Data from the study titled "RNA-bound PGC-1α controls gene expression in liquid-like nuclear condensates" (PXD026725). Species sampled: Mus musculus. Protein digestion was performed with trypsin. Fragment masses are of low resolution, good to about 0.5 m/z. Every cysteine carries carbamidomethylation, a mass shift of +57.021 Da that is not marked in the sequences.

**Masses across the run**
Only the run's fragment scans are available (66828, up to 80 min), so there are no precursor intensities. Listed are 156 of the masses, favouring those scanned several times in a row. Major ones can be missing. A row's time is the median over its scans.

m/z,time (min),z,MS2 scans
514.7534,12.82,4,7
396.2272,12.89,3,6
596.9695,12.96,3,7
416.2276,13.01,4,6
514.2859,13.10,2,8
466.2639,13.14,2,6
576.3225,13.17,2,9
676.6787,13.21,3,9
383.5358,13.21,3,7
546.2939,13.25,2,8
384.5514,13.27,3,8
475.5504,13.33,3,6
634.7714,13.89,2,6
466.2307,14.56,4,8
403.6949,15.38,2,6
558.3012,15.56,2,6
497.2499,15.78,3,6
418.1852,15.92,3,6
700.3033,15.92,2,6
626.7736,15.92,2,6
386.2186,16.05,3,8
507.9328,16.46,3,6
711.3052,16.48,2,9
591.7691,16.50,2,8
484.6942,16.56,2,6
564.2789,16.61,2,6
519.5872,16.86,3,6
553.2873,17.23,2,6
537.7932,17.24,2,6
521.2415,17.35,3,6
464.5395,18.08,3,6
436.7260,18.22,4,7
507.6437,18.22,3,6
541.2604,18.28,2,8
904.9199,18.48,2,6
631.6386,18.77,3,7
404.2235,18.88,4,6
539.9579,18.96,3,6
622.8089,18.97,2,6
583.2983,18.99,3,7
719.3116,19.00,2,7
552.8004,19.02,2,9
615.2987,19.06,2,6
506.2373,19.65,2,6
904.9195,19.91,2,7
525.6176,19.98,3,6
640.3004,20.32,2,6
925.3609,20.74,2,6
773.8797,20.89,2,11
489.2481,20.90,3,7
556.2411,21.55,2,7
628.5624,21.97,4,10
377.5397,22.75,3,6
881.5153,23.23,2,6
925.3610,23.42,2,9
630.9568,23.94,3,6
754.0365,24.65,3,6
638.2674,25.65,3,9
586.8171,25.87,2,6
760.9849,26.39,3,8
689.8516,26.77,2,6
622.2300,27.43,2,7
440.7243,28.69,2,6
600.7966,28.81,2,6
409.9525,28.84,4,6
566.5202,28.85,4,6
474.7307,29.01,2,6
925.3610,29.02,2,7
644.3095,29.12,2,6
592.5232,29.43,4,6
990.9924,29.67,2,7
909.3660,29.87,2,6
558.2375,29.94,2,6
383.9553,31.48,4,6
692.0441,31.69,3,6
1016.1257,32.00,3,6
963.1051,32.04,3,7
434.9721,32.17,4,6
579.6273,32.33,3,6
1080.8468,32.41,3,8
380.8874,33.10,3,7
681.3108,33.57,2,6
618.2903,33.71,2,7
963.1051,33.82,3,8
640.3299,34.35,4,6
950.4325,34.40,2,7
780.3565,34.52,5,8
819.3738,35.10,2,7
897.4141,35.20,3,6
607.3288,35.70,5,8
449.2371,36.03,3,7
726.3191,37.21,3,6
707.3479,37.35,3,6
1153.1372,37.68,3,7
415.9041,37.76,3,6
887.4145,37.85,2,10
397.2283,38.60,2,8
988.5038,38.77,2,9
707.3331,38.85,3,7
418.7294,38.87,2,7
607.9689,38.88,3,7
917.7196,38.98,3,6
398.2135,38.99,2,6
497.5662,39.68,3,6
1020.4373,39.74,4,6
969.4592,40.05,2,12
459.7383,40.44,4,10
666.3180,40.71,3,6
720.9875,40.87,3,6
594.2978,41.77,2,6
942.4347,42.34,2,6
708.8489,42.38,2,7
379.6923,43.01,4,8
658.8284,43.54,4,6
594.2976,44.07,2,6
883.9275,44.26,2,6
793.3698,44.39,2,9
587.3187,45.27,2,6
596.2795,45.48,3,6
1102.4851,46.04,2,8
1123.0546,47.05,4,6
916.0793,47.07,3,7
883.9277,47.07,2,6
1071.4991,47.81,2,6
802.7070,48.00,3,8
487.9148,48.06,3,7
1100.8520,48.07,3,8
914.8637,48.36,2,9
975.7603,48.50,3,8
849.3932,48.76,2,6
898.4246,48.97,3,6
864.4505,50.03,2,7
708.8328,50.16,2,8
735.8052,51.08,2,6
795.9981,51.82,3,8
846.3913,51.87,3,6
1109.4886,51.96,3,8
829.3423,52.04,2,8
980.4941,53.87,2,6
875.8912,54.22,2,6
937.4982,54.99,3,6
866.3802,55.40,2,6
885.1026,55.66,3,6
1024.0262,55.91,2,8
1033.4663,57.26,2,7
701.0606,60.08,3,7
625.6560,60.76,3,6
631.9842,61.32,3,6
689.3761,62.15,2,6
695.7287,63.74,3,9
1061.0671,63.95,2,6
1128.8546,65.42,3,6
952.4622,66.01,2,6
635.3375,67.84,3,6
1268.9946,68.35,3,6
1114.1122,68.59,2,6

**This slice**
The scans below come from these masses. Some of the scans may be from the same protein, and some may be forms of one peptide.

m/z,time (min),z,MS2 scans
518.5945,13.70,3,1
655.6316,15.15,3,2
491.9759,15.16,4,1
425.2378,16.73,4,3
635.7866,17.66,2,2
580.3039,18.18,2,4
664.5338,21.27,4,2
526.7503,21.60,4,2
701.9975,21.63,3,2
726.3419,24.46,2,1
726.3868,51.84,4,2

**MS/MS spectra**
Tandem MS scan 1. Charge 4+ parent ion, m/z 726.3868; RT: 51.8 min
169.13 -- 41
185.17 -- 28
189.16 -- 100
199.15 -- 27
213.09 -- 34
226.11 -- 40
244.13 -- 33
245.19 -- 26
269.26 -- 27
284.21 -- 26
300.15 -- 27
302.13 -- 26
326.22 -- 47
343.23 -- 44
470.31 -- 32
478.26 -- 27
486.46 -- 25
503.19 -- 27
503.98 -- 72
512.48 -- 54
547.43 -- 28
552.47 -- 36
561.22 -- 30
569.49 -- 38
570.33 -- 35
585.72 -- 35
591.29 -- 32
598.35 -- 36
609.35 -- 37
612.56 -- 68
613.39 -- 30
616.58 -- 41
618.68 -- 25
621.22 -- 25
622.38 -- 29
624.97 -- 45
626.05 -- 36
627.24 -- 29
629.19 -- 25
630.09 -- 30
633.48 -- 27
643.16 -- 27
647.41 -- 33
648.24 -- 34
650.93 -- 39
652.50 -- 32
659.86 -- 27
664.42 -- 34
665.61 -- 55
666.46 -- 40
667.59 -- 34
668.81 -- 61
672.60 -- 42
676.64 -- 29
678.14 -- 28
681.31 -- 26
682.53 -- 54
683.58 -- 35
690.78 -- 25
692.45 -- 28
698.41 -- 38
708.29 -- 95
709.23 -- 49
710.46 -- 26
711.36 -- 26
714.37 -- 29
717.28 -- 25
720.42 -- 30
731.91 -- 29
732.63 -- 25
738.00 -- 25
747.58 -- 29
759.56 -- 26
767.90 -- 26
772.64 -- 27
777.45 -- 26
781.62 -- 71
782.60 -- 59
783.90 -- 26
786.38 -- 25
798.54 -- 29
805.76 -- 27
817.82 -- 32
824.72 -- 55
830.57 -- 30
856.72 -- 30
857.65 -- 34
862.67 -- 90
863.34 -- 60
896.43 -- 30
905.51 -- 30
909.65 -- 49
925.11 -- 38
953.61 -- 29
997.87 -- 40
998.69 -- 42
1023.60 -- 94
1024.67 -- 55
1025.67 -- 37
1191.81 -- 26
Annotation:
189.16	y(2) +GL
343.23	b(2) +WR
652.50	b(5) +PLV
909.65	b(7) +EK
1023.60	b(8) +N
512.48	b(8)++
624.97	b(10)++ +PQ
300.15	y(3)-H2O
772.64	b(13)-H2O++
953.61	b(16)-H2O++
781.62	b(13)++ or b(6)
997.87	y(18)++ or b(17)++
1024.67	b(8) isotope
Potential peptides:
#1 WRPLVEKNPQSILKPHAPTYNDEGL [98%]
Protein: Ubiquinol-cytochrome c reductase complex assembly factor 1 (Uqcc1, Q9CWU6)

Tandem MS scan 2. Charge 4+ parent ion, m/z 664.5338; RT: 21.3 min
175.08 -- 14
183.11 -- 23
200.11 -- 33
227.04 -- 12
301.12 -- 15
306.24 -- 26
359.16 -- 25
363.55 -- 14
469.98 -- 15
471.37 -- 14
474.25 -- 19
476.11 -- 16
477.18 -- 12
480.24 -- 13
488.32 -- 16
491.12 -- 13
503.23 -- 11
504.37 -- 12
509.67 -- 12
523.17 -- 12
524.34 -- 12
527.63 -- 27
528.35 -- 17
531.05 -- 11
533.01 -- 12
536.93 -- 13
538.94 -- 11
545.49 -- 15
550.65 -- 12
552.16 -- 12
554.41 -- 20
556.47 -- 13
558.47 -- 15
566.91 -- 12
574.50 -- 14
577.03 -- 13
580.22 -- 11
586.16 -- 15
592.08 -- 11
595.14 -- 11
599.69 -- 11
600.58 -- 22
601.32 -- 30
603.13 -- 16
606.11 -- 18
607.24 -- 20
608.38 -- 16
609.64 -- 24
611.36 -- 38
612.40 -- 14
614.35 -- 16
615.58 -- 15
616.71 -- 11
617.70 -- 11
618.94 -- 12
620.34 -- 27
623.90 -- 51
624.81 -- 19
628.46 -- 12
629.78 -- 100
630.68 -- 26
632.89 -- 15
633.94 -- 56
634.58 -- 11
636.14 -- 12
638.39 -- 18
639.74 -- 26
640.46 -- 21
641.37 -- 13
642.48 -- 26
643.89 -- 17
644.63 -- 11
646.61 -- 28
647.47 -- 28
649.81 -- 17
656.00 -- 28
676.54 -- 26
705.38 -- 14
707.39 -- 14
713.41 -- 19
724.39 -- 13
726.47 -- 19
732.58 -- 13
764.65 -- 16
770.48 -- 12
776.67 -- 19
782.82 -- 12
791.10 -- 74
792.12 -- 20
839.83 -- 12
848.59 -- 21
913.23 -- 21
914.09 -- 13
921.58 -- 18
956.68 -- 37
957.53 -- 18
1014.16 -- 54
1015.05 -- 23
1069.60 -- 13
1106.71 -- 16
Annotation:
175.08	y(1) +R
359.16	y(3) +SP
474.25	y(4) +D
611.36	y(5) +H
724.39	y(6) +L
1069.60	y(9) +SEE
636.14	y(12)++ +GGS
791.10	y(15)++ +GPR
848.59	y(16)++ +D
913.23	y(17)++ +E
956.68	y(18)++ +S
1014.16	y(19)++ +D
1106.71	y(21)++ +GQ
200.11	b(2) +AQ
301.12	a(3)
612.40	y(5) isotope
Potential peptides:
#1 AQEDGQDSEDGPRGGSSEELHDSPR [99%]
Protein: Hepatoma-derived growth factor-related protein 2 (Hdgfl2, Q3UMU9)

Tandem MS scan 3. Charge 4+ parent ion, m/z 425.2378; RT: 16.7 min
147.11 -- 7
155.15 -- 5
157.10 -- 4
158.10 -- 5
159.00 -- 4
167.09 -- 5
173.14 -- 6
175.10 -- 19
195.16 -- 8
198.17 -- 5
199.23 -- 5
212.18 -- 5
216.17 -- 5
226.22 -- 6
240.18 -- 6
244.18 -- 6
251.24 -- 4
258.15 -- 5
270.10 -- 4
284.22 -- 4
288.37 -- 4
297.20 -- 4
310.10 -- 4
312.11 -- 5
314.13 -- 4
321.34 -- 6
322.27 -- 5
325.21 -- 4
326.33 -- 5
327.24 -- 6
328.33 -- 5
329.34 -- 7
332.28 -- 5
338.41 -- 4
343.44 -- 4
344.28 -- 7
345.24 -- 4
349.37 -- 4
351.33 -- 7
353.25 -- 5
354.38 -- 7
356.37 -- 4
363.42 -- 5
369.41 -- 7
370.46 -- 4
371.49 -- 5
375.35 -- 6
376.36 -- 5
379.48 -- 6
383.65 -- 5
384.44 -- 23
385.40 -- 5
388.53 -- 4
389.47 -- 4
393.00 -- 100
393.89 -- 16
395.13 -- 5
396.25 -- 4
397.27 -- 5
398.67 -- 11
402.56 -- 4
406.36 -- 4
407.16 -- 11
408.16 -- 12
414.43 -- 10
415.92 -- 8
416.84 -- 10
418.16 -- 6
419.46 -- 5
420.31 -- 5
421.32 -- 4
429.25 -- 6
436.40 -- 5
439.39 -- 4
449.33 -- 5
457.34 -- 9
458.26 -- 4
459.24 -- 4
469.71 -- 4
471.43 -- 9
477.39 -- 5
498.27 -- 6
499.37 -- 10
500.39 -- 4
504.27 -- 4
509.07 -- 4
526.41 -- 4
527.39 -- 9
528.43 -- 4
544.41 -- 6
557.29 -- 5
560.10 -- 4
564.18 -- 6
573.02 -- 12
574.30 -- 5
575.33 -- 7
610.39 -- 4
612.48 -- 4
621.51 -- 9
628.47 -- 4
Annotation:
332.28	y(3) +GQK
393.00	y(7)++
573.02	y(11)++
621.51	y(12)++ +P
216.17	b(2) +KS
344.28	b(3) +Q
457.34	b(4) +L
414.43	b(8)++
Potential peptides:
#1 KSQLPGSESARKPGQK [99%]
Protein: Hepatoma-derived growth factor-related protein 2 (Hdgfl2, Q3UMU9)

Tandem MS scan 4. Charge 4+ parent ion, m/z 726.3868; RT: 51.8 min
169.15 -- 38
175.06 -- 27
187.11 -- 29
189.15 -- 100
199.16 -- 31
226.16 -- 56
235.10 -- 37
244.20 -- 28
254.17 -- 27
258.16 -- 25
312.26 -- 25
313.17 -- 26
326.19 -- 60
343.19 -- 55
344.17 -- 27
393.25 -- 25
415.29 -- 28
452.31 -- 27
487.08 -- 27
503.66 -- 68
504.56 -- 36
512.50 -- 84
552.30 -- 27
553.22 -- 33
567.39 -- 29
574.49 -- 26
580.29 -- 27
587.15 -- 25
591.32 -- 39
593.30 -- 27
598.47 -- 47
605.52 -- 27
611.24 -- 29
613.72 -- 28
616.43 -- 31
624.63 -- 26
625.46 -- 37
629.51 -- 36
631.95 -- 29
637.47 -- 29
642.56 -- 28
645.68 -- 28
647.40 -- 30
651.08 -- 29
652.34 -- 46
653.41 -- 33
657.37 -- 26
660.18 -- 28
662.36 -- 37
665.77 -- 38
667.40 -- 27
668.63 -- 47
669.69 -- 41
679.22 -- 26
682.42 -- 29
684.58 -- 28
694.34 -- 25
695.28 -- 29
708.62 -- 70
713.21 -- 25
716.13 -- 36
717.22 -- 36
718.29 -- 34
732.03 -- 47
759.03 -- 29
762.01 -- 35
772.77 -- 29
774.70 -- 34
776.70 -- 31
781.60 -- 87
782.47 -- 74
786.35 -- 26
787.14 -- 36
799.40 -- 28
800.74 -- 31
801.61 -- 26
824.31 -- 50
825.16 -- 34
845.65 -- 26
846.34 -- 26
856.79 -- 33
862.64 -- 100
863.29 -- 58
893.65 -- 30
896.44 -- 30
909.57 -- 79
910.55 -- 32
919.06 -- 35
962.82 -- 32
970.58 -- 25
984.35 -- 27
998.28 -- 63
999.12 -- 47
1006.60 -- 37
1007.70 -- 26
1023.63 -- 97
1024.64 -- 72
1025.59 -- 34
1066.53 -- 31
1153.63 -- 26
Same precursor as scan 1 and at about the same time. Shared peaks include scan 1's b(2), b(5), b(7), b(8), b(8)++ and y(2).
Annotation:
189.15	y(2) +GL
343.19	b(2) +WR
652.34	b(5) +PLV
909.57	b(7) +EK
1023.63	b(8) +N
512.50	b(8)++
668.63	b(11)++ +PQS
845.65	b(14)++ +ILK
962.82	b(16)++ +PH
998.28	b(17)++ +A
781.60	b(13)++ or b(6)
910.55	b(7) isotope
1024.64	b(8) isotope
Potential peptides:
#1 WRPLVEKNPQSILKPHAPTYNDEGL [99%]
Protein: Ubiquinol-cytochrome c reductase complex assembly factor 1 (Uqcc1, Q9CWU6)

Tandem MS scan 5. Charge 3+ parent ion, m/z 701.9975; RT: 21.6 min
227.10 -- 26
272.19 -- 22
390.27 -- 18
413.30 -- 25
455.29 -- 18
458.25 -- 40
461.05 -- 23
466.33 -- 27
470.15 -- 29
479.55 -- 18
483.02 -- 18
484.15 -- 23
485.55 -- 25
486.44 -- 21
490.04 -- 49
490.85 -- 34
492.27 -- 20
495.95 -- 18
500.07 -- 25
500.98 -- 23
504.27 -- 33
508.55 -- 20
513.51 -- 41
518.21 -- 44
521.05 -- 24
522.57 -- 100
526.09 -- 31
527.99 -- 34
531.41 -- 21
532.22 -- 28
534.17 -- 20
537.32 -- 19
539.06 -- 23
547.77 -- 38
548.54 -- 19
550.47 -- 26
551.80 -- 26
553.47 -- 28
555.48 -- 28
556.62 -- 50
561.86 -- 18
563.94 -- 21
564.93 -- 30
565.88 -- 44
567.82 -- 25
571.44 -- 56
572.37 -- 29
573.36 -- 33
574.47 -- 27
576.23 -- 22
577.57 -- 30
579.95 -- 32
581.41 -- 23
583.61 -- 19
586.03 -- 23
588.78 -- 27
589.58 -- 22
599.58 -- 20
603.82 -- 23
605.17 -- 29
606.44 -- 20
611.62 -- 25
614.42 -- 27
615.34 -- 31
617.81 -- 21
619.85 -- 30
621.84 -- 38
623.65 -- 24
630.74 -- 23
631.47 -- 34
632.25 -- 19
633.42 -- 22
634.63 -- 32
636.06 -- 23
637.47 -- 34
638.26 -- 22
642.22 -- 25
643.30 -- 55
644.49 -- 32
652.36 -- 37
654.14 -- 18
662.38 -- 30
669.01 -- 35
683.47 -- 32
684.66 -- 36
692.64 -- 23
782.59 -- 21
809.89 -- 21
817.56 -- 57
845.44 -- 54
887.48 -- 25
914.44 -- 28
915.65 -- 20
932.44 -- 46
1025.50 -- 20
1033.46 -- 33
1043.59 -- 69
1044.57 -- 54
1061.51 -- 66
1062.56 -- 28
Annotation:
518.21	y(5)
631.47	y(6) +L
817.56	y(8) +GE
1043.59	y(10) +PE
522.57	y(10)++
643.30	b(7)
845.44	b(9) +SD
932.44	b(10) +S
1061.51	b(11) +E
531.41	b(11)++
579.95	b(12)++ +P
614.42	y(6)-NH3
914.44	b(10)-H2O
1044.57	y(10) isotope
1062.56	b(11) isotope
Potential peptides:
#1 GRGTPSSSDSEPEGELGKEGK [99%]
Protein: Hepatoma-derived growth factor-related protein 2 (Hdgfl2, Q3UMU9)

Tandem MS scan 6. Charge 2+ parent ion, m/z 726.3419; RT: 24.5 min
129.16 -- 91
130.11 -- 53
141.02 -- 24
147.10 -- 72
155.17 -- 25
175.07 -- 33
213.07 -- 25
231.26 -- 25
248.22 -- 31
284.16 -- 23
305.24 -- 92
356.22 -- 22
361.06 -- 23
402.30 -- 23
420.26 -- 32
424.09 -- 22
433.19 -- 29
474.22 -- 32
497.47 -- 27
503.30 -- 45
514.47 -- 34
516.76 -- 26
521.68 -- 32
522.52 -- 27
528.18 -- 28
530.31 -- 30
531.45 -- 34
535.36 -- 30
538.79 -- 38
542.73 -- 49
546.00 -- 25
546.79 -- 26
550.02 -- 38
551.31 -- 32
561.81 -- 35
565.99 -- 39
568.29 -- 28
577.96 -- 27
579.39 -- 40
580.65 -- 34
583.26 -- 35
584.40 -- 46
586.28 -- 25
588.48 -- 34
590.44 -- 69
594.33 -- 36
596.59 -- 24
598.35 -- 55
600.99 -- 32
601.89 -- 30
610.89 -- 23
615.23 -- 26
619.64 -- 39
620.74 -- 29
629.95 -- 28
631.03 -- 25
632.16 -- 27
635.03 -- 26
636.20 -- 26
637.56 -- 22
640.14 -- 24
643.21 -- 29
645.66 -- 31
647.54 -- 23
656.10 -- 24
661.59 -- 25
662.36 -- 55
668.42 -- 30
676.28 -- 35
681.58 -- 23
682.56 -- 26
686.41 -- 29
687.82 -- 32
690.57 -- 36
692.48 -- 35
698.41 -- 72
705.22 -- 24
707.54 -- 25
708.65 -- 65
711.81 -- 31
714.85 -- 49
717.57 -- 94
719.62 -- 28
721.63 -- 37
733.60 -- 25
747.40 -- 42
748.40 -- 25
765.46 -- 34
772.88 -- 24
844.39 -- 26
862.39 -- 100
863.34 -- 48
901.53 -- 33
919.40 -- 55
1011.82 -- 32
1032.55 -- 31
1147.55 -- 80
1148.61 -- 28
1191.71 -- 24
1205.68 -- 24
Annotation:
147.10	y(1) +K
248.22	y(2) +T
305.24	y(3) +G
420.26	y(4) +D
590.44	y(6) +GL
588.48	y(11)++
433.19	b(3) +EFR
747.40	b(6) +GQE
862.39	b(7) +N[Deamidated]
919.40	b(8) +G
1032.55	b(9) +L
1147.55	b(10) +D
129.16	y(1)-H2O
844.39	b(7)-H2O
717.57	precursor-H2O++
748.40	b(6) isotope
863.34	b(7) isotope
1148.61	b(10) isotope
Potential peptides:
#1 EFRGQEN[Deamidated]GLDGTK [98%]
Protein: Ubiquitin-associated protein 2-like (Ubap2l, Q80X50)

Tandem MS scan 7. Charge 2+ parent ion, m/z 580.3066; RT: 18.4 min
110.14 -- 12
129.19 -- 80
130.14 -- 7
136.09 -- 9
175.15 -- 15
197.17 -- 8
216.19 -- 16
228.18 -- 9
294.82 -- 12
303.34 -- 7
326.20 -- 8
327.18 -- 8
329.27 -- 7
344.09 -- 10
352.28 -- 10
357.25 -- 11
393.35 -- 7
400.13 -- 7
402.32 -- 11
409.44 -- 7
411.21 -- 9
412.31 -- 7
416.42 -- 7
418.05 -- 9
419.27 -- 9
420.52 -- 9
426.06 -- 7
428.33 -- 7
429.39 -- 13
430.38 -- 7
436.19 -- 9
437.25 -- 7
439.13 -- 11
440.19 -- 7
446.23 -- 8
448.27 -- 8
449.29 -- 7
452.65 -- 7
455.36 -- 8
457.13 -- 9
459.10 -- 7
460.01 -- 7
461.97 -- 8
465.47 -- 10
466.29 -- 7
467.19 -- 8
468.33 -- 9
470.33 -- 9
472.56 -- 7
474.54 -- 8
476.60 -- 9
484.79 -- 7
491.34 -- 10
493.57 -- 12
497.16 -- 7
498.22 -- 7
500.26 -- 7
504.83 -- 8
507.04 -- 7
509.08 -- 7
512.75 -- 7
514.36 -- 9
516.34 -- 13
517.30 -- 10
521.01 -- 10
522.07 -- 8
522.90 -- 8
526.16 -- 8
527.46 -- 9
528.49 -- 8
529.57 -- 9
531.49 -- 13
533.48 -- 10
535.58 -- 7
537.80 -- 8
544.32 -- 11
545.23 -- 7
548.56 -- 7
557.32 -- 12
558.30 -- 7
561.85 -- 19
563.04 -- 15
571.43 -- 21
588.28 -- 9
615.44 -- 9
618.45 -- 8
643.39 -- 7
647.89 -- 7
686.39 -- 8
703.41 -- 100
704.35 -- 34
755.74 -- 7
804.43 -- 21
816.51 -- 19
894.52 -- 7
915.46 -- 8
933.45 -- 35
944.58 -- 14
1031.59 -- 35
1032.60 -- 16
Annotation:
175.15	y(1) +R
703.41	y(7)
352.28	y(7)++
816.51	y(8) +L
944.58	y(9) +Q
1031.59	y(10) +S
516.34	y(10)++
216.19	b(2) +KS
228.18	y(2)-H2O
686.39	y(7)-NH3
326.20	b(3)-H2O
327.18	b(3)-NH3
429.39	a(4)
571.43	precursor-H2O++
704.35	y(7) isotope
1032.60	y(10) isotope
Potential peptides:
#1 KSQLPGSESAR [99%]
Protein: Hepatoma-derived growth factor-related protein 2 (Hdgfl2, Q3UMU9)

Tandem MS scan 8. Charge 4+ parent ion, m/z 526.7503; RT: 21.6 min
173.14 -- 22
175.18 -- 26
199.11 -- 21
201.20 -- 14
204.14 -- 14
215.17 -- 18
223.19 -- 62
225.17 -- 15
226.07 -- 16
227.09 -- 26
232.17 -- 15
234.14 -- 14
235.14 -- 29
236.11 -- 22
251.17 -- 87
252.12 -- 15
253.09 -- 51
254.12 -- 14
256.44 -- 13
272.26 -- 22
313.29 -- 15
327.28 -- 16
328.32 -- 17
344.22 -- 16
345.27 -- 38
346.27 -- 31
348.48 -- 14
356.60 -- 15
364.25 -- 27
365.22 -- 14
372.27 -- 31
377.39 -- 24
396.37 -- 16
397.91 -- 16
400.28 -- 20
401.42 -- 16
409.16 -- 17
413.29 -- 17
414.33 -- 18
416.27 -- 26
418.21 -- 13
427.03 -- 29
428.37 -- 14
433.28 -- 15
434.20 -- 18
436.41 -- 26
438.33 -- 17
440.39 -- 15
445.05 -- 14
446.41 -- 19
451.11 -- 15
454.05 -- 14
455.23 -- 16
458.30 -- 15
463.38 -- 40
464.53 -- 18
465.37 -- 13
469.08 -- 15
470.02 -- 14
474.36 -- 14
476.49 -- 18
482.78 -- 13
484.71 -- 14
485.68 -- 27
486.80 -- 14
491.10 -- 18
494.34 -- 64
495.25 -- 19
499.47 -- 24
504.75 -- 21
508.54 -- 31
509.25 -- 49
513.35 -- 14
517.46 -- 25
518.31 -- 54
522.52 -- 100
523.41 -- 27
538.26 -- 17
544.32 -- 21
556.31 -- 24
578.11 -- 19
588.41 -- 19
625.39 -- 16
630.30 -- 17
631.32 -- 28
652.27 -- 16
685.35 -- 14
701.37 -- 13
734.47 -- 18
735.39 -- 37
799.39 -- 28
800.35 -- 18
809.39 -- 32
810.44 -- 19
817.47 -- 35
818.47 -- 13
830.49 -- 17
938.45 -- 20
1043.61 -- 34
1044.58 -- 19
The same neutral mass as scan 5, at another charge and at about the same time. The peaks in common include that scan's y(5), y(8) and y(10).
Annotation:
204.14	y(2) +GK
518.31	y(5) +GKE
817.47	y(8) +GEL
1043.61	y(10) +PE
630.30	y(12)++ +SE
372.27	b(4)
235.14	b(5)++ +P
556.31	b(6) +S
538.26	b(6)-H2O
1044.58	y(10) isotope
Potential peptides:
#1 GRGTPSSSDSEPEGELGKEGK [99%]
Protein: Hepatoma-derived growth factor-related protein 2 (Hdgfl2, Q3UMU9)

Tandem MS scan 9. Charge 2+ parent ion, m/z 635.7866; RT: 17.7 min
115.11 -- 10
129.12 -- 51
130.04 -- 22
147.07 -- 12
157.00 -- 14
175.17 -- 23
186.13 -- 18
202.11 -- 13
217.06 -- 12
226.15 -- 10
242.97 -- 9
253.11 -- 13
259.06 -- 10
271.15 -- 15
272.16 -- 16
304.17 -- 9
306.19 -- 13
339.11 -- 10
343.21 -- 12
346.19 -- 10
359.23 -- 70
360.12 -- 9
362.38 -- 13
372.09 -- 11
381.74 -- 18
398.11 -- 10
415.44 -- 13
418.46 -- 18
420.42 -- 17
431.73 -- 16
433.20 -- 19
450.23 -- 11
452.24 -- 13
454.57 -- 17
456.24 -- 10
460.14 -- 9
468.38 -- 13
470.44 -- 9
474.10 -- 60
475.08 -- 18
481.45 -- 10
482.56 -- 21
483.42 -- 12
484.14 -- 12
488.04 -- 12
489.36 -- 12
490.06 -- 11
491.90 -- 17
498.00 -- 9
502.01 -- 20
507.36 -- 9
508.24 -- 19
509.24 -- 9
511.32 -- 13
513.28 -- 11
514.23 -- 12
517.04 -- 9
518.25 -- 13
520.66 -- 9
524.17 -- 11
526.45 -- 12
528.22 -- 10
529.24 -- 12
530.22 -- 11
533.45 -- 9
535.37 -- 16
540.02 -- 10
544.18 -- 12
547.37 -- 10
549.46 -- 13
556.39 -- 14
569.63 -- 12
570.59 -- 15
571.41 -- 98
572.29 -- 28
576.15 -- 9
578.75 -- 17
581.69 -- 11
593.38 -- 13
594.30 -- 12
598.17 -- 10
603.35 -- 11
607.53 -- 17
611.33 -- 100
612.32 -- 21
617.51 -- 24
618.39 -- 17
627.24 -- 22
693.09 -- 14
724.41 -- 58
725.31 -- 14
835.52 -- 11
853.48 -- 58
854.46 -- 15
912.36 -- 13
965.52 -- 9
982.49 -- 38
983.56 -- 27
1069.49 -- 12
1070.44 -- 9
Compared with scan 2, the neutral mass is about 1384.55 Da lighter. Shared peaks include that scan's y(1), y(3), y(4), y(5), y(6) and y(9).
Annotation:
175.17	y(1) +R
272.16	y(2) +P
359.23	y(3) +S
474.10	y(4) +D
611.33	y(5) +H
724.41	y(6) +L
853.48	y(7) +E
982.49	y(8) +E
1069.49	y(9) +S
115.11	b(2) +GG
202.11	b(3) +S
912.36	b(9)
456.24	y(4)-H2O
271.15	b(4)-H2O
529.24	b(6)-H2O
360.12	y(3) isotope
475.08	y(4) isotope
612.32	y(5) isotope
725.31	y(6) isotope
854.46	y(7) isotope
983.56	y(8) isotope
1070.44	y(9) isotope
Potential peptides:
#1 GGSSEELHDSPR [99%]
Protein: Hepatoma-derived growth factor-related protein 2 (Hdgfl2, Q3UMU9)

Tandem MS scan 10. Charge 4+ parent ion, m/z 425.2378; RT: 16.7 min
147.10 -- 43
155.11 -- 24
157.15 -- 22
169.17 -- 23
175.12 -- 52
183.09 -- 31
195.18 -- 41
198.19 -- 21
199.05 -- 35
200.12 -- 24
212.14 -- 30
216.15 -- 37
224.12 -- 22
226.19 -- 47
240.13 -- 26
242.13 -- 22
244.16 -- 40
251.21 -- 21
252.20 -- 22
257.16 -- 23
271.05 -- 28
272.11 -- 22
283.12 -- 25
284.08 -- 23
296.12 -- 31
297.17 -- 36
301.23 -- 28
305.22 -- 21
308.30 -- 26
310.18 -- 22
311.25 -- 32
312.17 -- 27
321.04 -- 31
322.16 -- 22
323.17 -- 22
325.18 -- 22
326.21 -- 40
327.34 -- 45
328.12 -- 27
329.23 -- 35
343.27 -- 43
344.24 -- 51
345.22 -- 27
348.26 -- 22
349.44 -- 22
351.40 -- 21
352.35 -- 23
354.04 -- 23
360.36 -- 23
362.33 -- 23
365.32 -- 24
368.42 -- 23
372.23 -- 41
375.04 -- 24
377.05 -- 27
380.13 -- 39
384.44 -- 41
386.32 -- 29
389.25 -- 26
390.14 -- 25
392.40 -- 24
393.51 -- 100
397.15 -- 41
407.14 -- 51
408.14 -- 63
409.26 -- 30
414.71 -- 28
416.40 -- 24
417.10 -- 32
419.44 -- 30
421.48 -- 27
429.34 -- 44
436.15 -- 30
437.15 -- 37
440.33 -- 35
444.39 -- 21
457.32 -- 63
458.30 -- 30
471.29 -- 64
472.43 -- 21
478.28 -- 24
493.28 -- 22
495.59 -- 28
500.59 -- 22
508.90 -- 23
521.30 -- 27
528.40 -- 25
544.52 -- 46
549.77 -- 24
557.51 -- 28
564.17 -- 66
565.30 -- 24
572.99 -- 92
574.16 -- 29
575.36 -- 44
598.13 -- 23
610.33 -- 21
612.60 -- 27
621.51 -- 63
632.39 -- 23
The same precursor as scan 3 and at about the same time. Recurring here: that scan's b(2), b(3), b(4), y(11)++ and y(12)++.
Annotation:
147.10	y(1) +K
429.34	y(4) +PGQ
557.51	y(5) +K
544.52	y(10)++
572.99	y(11)++ +G
621.51	y(12)++ +P
216.15	b(2) +KS
344.24	b(3) +Q
457.32	b(4) +L
493.28	b(10)++
Potential peptides:
#1 KSQLPGSESARKPGQK [99%]
Protein: Hepatoma-derived growth factor-related protein 2 (Hdgfl2, Q3UMU9)

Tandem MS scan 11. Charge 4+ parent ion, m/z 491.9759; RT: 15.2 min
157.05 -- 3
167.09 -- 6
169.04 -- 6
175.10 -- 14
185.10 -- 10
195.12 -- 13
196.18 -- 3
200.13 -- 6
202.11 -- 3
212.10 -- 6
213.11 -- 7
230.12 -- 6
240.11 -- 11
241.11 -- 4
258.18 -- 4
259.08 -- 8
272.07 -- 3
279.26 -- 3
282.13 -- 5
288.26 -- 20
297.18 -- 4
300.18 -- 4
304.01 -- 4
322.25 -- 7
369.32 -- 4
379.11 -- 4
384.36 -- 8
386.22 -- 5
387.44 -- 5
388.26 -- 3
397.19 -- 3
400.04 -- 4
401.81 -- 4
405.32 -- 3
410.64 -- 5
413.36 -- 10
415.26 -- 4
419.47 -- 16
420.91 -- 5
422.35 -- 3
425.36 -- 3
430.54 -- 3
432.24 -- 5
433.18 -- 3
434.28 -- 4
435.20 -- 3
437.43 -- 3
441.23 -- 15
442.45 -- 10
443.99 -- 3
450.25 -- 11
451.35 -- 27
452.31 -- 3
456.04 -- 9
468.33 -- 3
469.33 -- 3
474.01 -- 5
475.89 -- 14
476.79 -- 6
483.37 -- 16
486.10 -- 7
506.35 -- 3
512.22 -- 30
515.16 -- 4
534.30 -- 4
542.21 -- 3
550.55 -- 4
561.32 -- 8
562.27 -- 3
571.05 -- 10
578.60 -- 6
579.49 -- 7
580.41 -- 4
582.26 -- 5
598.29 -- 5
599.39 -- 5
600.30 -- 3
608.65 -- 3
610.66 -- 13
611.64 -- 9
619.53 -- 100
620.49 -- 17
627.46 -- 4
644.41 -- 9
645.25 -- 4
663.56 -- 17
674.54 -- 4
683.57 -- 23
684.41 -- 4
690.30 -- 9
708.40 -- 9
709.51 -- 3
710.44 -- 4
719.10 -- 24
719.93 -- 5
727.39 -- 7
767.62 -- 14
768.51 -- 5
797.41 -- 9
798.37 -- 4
Annotation:
175.10	y(1) +R
441.23	y(3) +HE
571.05	y(9)++
619.53	y(10)++ +P
683.57	y(11)++ +K
456.04	y(11)+++
719.10	y(12)++ +A
767.62	y(13)++ +P
230.12	b(2) +DN
413.36	b(8)++ or y(10)+++
512.22	y(13)+++ or b(5)-NH3
Potential peptides:
#1 DNSDPAKPGNERQDHER [99%]
Protein: Hepatoma-derived growth factor-related protein 2 (Hdgfl2, Q3UMU9)

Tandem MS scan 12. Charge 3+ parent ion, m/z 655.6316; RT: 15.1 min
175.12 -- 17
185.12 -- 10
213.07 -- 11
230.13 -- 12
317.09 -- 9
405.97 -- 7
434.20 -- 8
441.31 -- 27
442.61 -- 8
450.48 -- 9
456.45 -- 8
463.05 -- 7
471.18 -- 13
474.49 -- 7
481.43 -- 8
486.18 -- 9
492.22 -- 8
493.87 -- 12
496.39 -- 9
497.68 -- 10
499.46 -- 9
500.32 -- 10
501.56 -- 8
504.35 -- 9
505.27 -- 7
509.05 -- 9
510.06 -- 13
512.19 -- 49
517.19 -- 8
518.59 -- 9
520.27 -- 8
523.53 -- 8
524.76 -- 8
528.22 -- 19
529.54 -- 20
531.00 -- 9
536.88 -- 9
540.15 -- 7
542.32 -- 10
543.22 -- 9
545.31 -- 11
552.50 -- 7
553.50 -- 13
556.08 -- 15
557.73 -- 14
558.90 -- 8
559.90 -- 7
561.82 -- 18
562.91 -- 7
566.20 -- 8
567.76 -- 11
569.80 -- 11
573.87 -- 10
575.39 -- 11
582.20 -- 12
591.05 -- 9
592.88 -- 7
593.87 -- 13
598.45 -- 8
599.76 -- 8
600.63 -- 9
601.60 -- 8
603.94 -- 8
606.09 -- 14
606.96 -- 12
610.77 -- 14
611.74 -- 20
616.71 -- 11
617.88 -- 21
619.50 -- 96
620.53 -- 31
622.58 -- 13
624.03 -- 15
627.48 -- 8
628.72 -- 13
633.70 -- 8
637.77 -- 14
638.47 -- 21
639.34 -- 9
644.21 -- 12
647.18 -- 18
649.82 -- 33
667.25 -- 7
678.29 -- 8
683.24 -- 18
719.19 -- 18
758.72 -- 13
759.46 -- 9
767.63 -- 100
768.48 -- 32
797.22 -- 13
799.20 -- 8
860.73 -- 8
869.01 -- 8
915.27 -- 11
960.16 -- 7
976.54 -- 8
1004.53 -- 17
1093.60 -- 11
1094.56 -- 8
Same neutral mass as scan 11, at another charge and at about the same time. The peaks in common include scan 11's b(2), y(1), y(3), y(10)++, y(12)++ and y(13)++.
Annotation:
175.12	y(1) +R
441.31	y(3) +HE
542.32	y(8)++
619.50	y(10)++ +PG
719.19	y(12)++ +AK
767.63	y(13)++ +P
230.13	b(2) +DN
317.09	b(3) +S
667.25	y(5)-NH3
213.07	b(2)-NH3
512.19	y(13)+++ or b(5)-NH3
649.82	precursor-H2O+++
Potential peptides:
#1 DNSDPAKPGNERQDHER [99%]
Protein: Hepatoma-derived growth factor-related protein 2 (Hdgfl2, Q3UMU9)

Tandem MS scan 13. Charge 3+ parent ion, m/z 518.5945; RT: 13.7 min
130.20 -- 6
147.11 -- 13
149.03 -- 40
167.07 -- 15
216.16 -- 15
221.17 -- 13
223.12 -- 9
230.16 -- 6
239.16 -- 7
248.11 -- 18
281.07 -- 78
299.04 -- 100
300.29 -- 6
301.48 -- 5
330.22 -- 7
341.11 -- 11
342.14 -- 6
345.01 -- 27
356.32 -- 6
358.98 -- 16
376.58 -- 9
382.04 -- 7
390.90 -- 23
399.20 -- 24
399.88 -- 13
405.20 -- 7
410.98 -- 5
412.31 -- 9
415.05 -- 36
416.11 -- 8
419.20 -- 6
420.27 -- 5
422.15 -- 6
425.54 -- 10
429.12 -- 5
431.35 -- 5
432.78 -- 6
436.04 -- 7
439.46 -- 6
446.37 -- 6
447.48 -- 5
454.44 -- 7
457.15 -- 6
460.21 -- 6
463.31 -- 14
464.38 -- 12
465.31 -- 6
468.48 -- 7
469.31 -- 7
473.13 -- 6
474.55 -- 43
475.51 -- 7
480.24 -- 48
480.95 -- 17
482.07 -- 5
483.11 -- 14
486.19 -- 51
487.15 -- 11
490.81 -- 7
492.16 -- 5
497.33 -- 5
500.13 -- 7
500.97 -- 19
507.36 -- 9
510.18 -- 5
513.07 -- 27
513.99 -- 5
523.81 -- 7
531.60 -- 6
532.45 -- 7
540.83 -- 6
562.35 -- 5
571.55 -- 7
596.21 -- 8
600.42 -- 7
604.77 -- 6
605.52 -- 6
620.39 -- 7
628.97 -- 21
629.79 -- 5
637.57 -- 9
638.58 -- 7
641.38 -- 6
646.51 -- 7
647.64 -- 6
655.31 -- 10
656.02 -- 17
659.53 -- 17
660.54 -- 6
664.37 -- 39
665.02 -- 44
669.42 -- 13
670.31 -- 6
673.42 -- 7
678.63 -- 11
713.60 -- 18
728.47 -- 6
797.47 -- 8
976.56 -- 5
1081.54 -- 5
Annotation: no assignments
Potential peptides: none found

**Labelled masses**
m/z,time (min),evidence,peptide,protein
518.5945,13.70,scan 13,unknown,-
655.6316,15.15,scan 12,DNSDPAKPGNERQDHER,Hdgfl2
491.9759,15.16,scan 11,DNSDPAKPGNERQDHER,Hdgfl2
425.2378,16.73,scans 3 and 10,KSQLPGSESARKPGQK,Hdgfl2
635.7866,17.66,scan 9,GGSSEELHDSPR,Hdgfl2
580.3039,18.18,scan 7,KSQLPGSESAR,Hdgfl2
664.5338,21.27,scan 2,AQEDGQDSEDGPRGGSSEELHDSPR,Hdgfl2
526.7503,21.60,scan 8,GRGTPSSSDSEPEGELGKEGK,Hdgfl2
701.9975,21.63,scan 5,GRGTPSSSDSEPEGELGKEGK,Hdgfl2
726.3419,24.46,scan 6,EFRGQEN[Deamidated]GLDGTK,Ubap2l
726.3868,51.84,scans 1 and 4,WRPLVEKNPQSILKPHAPTYNDEGL,Uqcc1

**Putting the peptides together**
- Scans 2, 3, 5, 7, 8, 9, 10, 11 and 12: 6 peptides of Hepatoma-derived growth factor-related protein 2 (Hdgfl2, Q3UMU9). These scans cover residues 386-406, 411-426 and 613-654 of its 669 residues.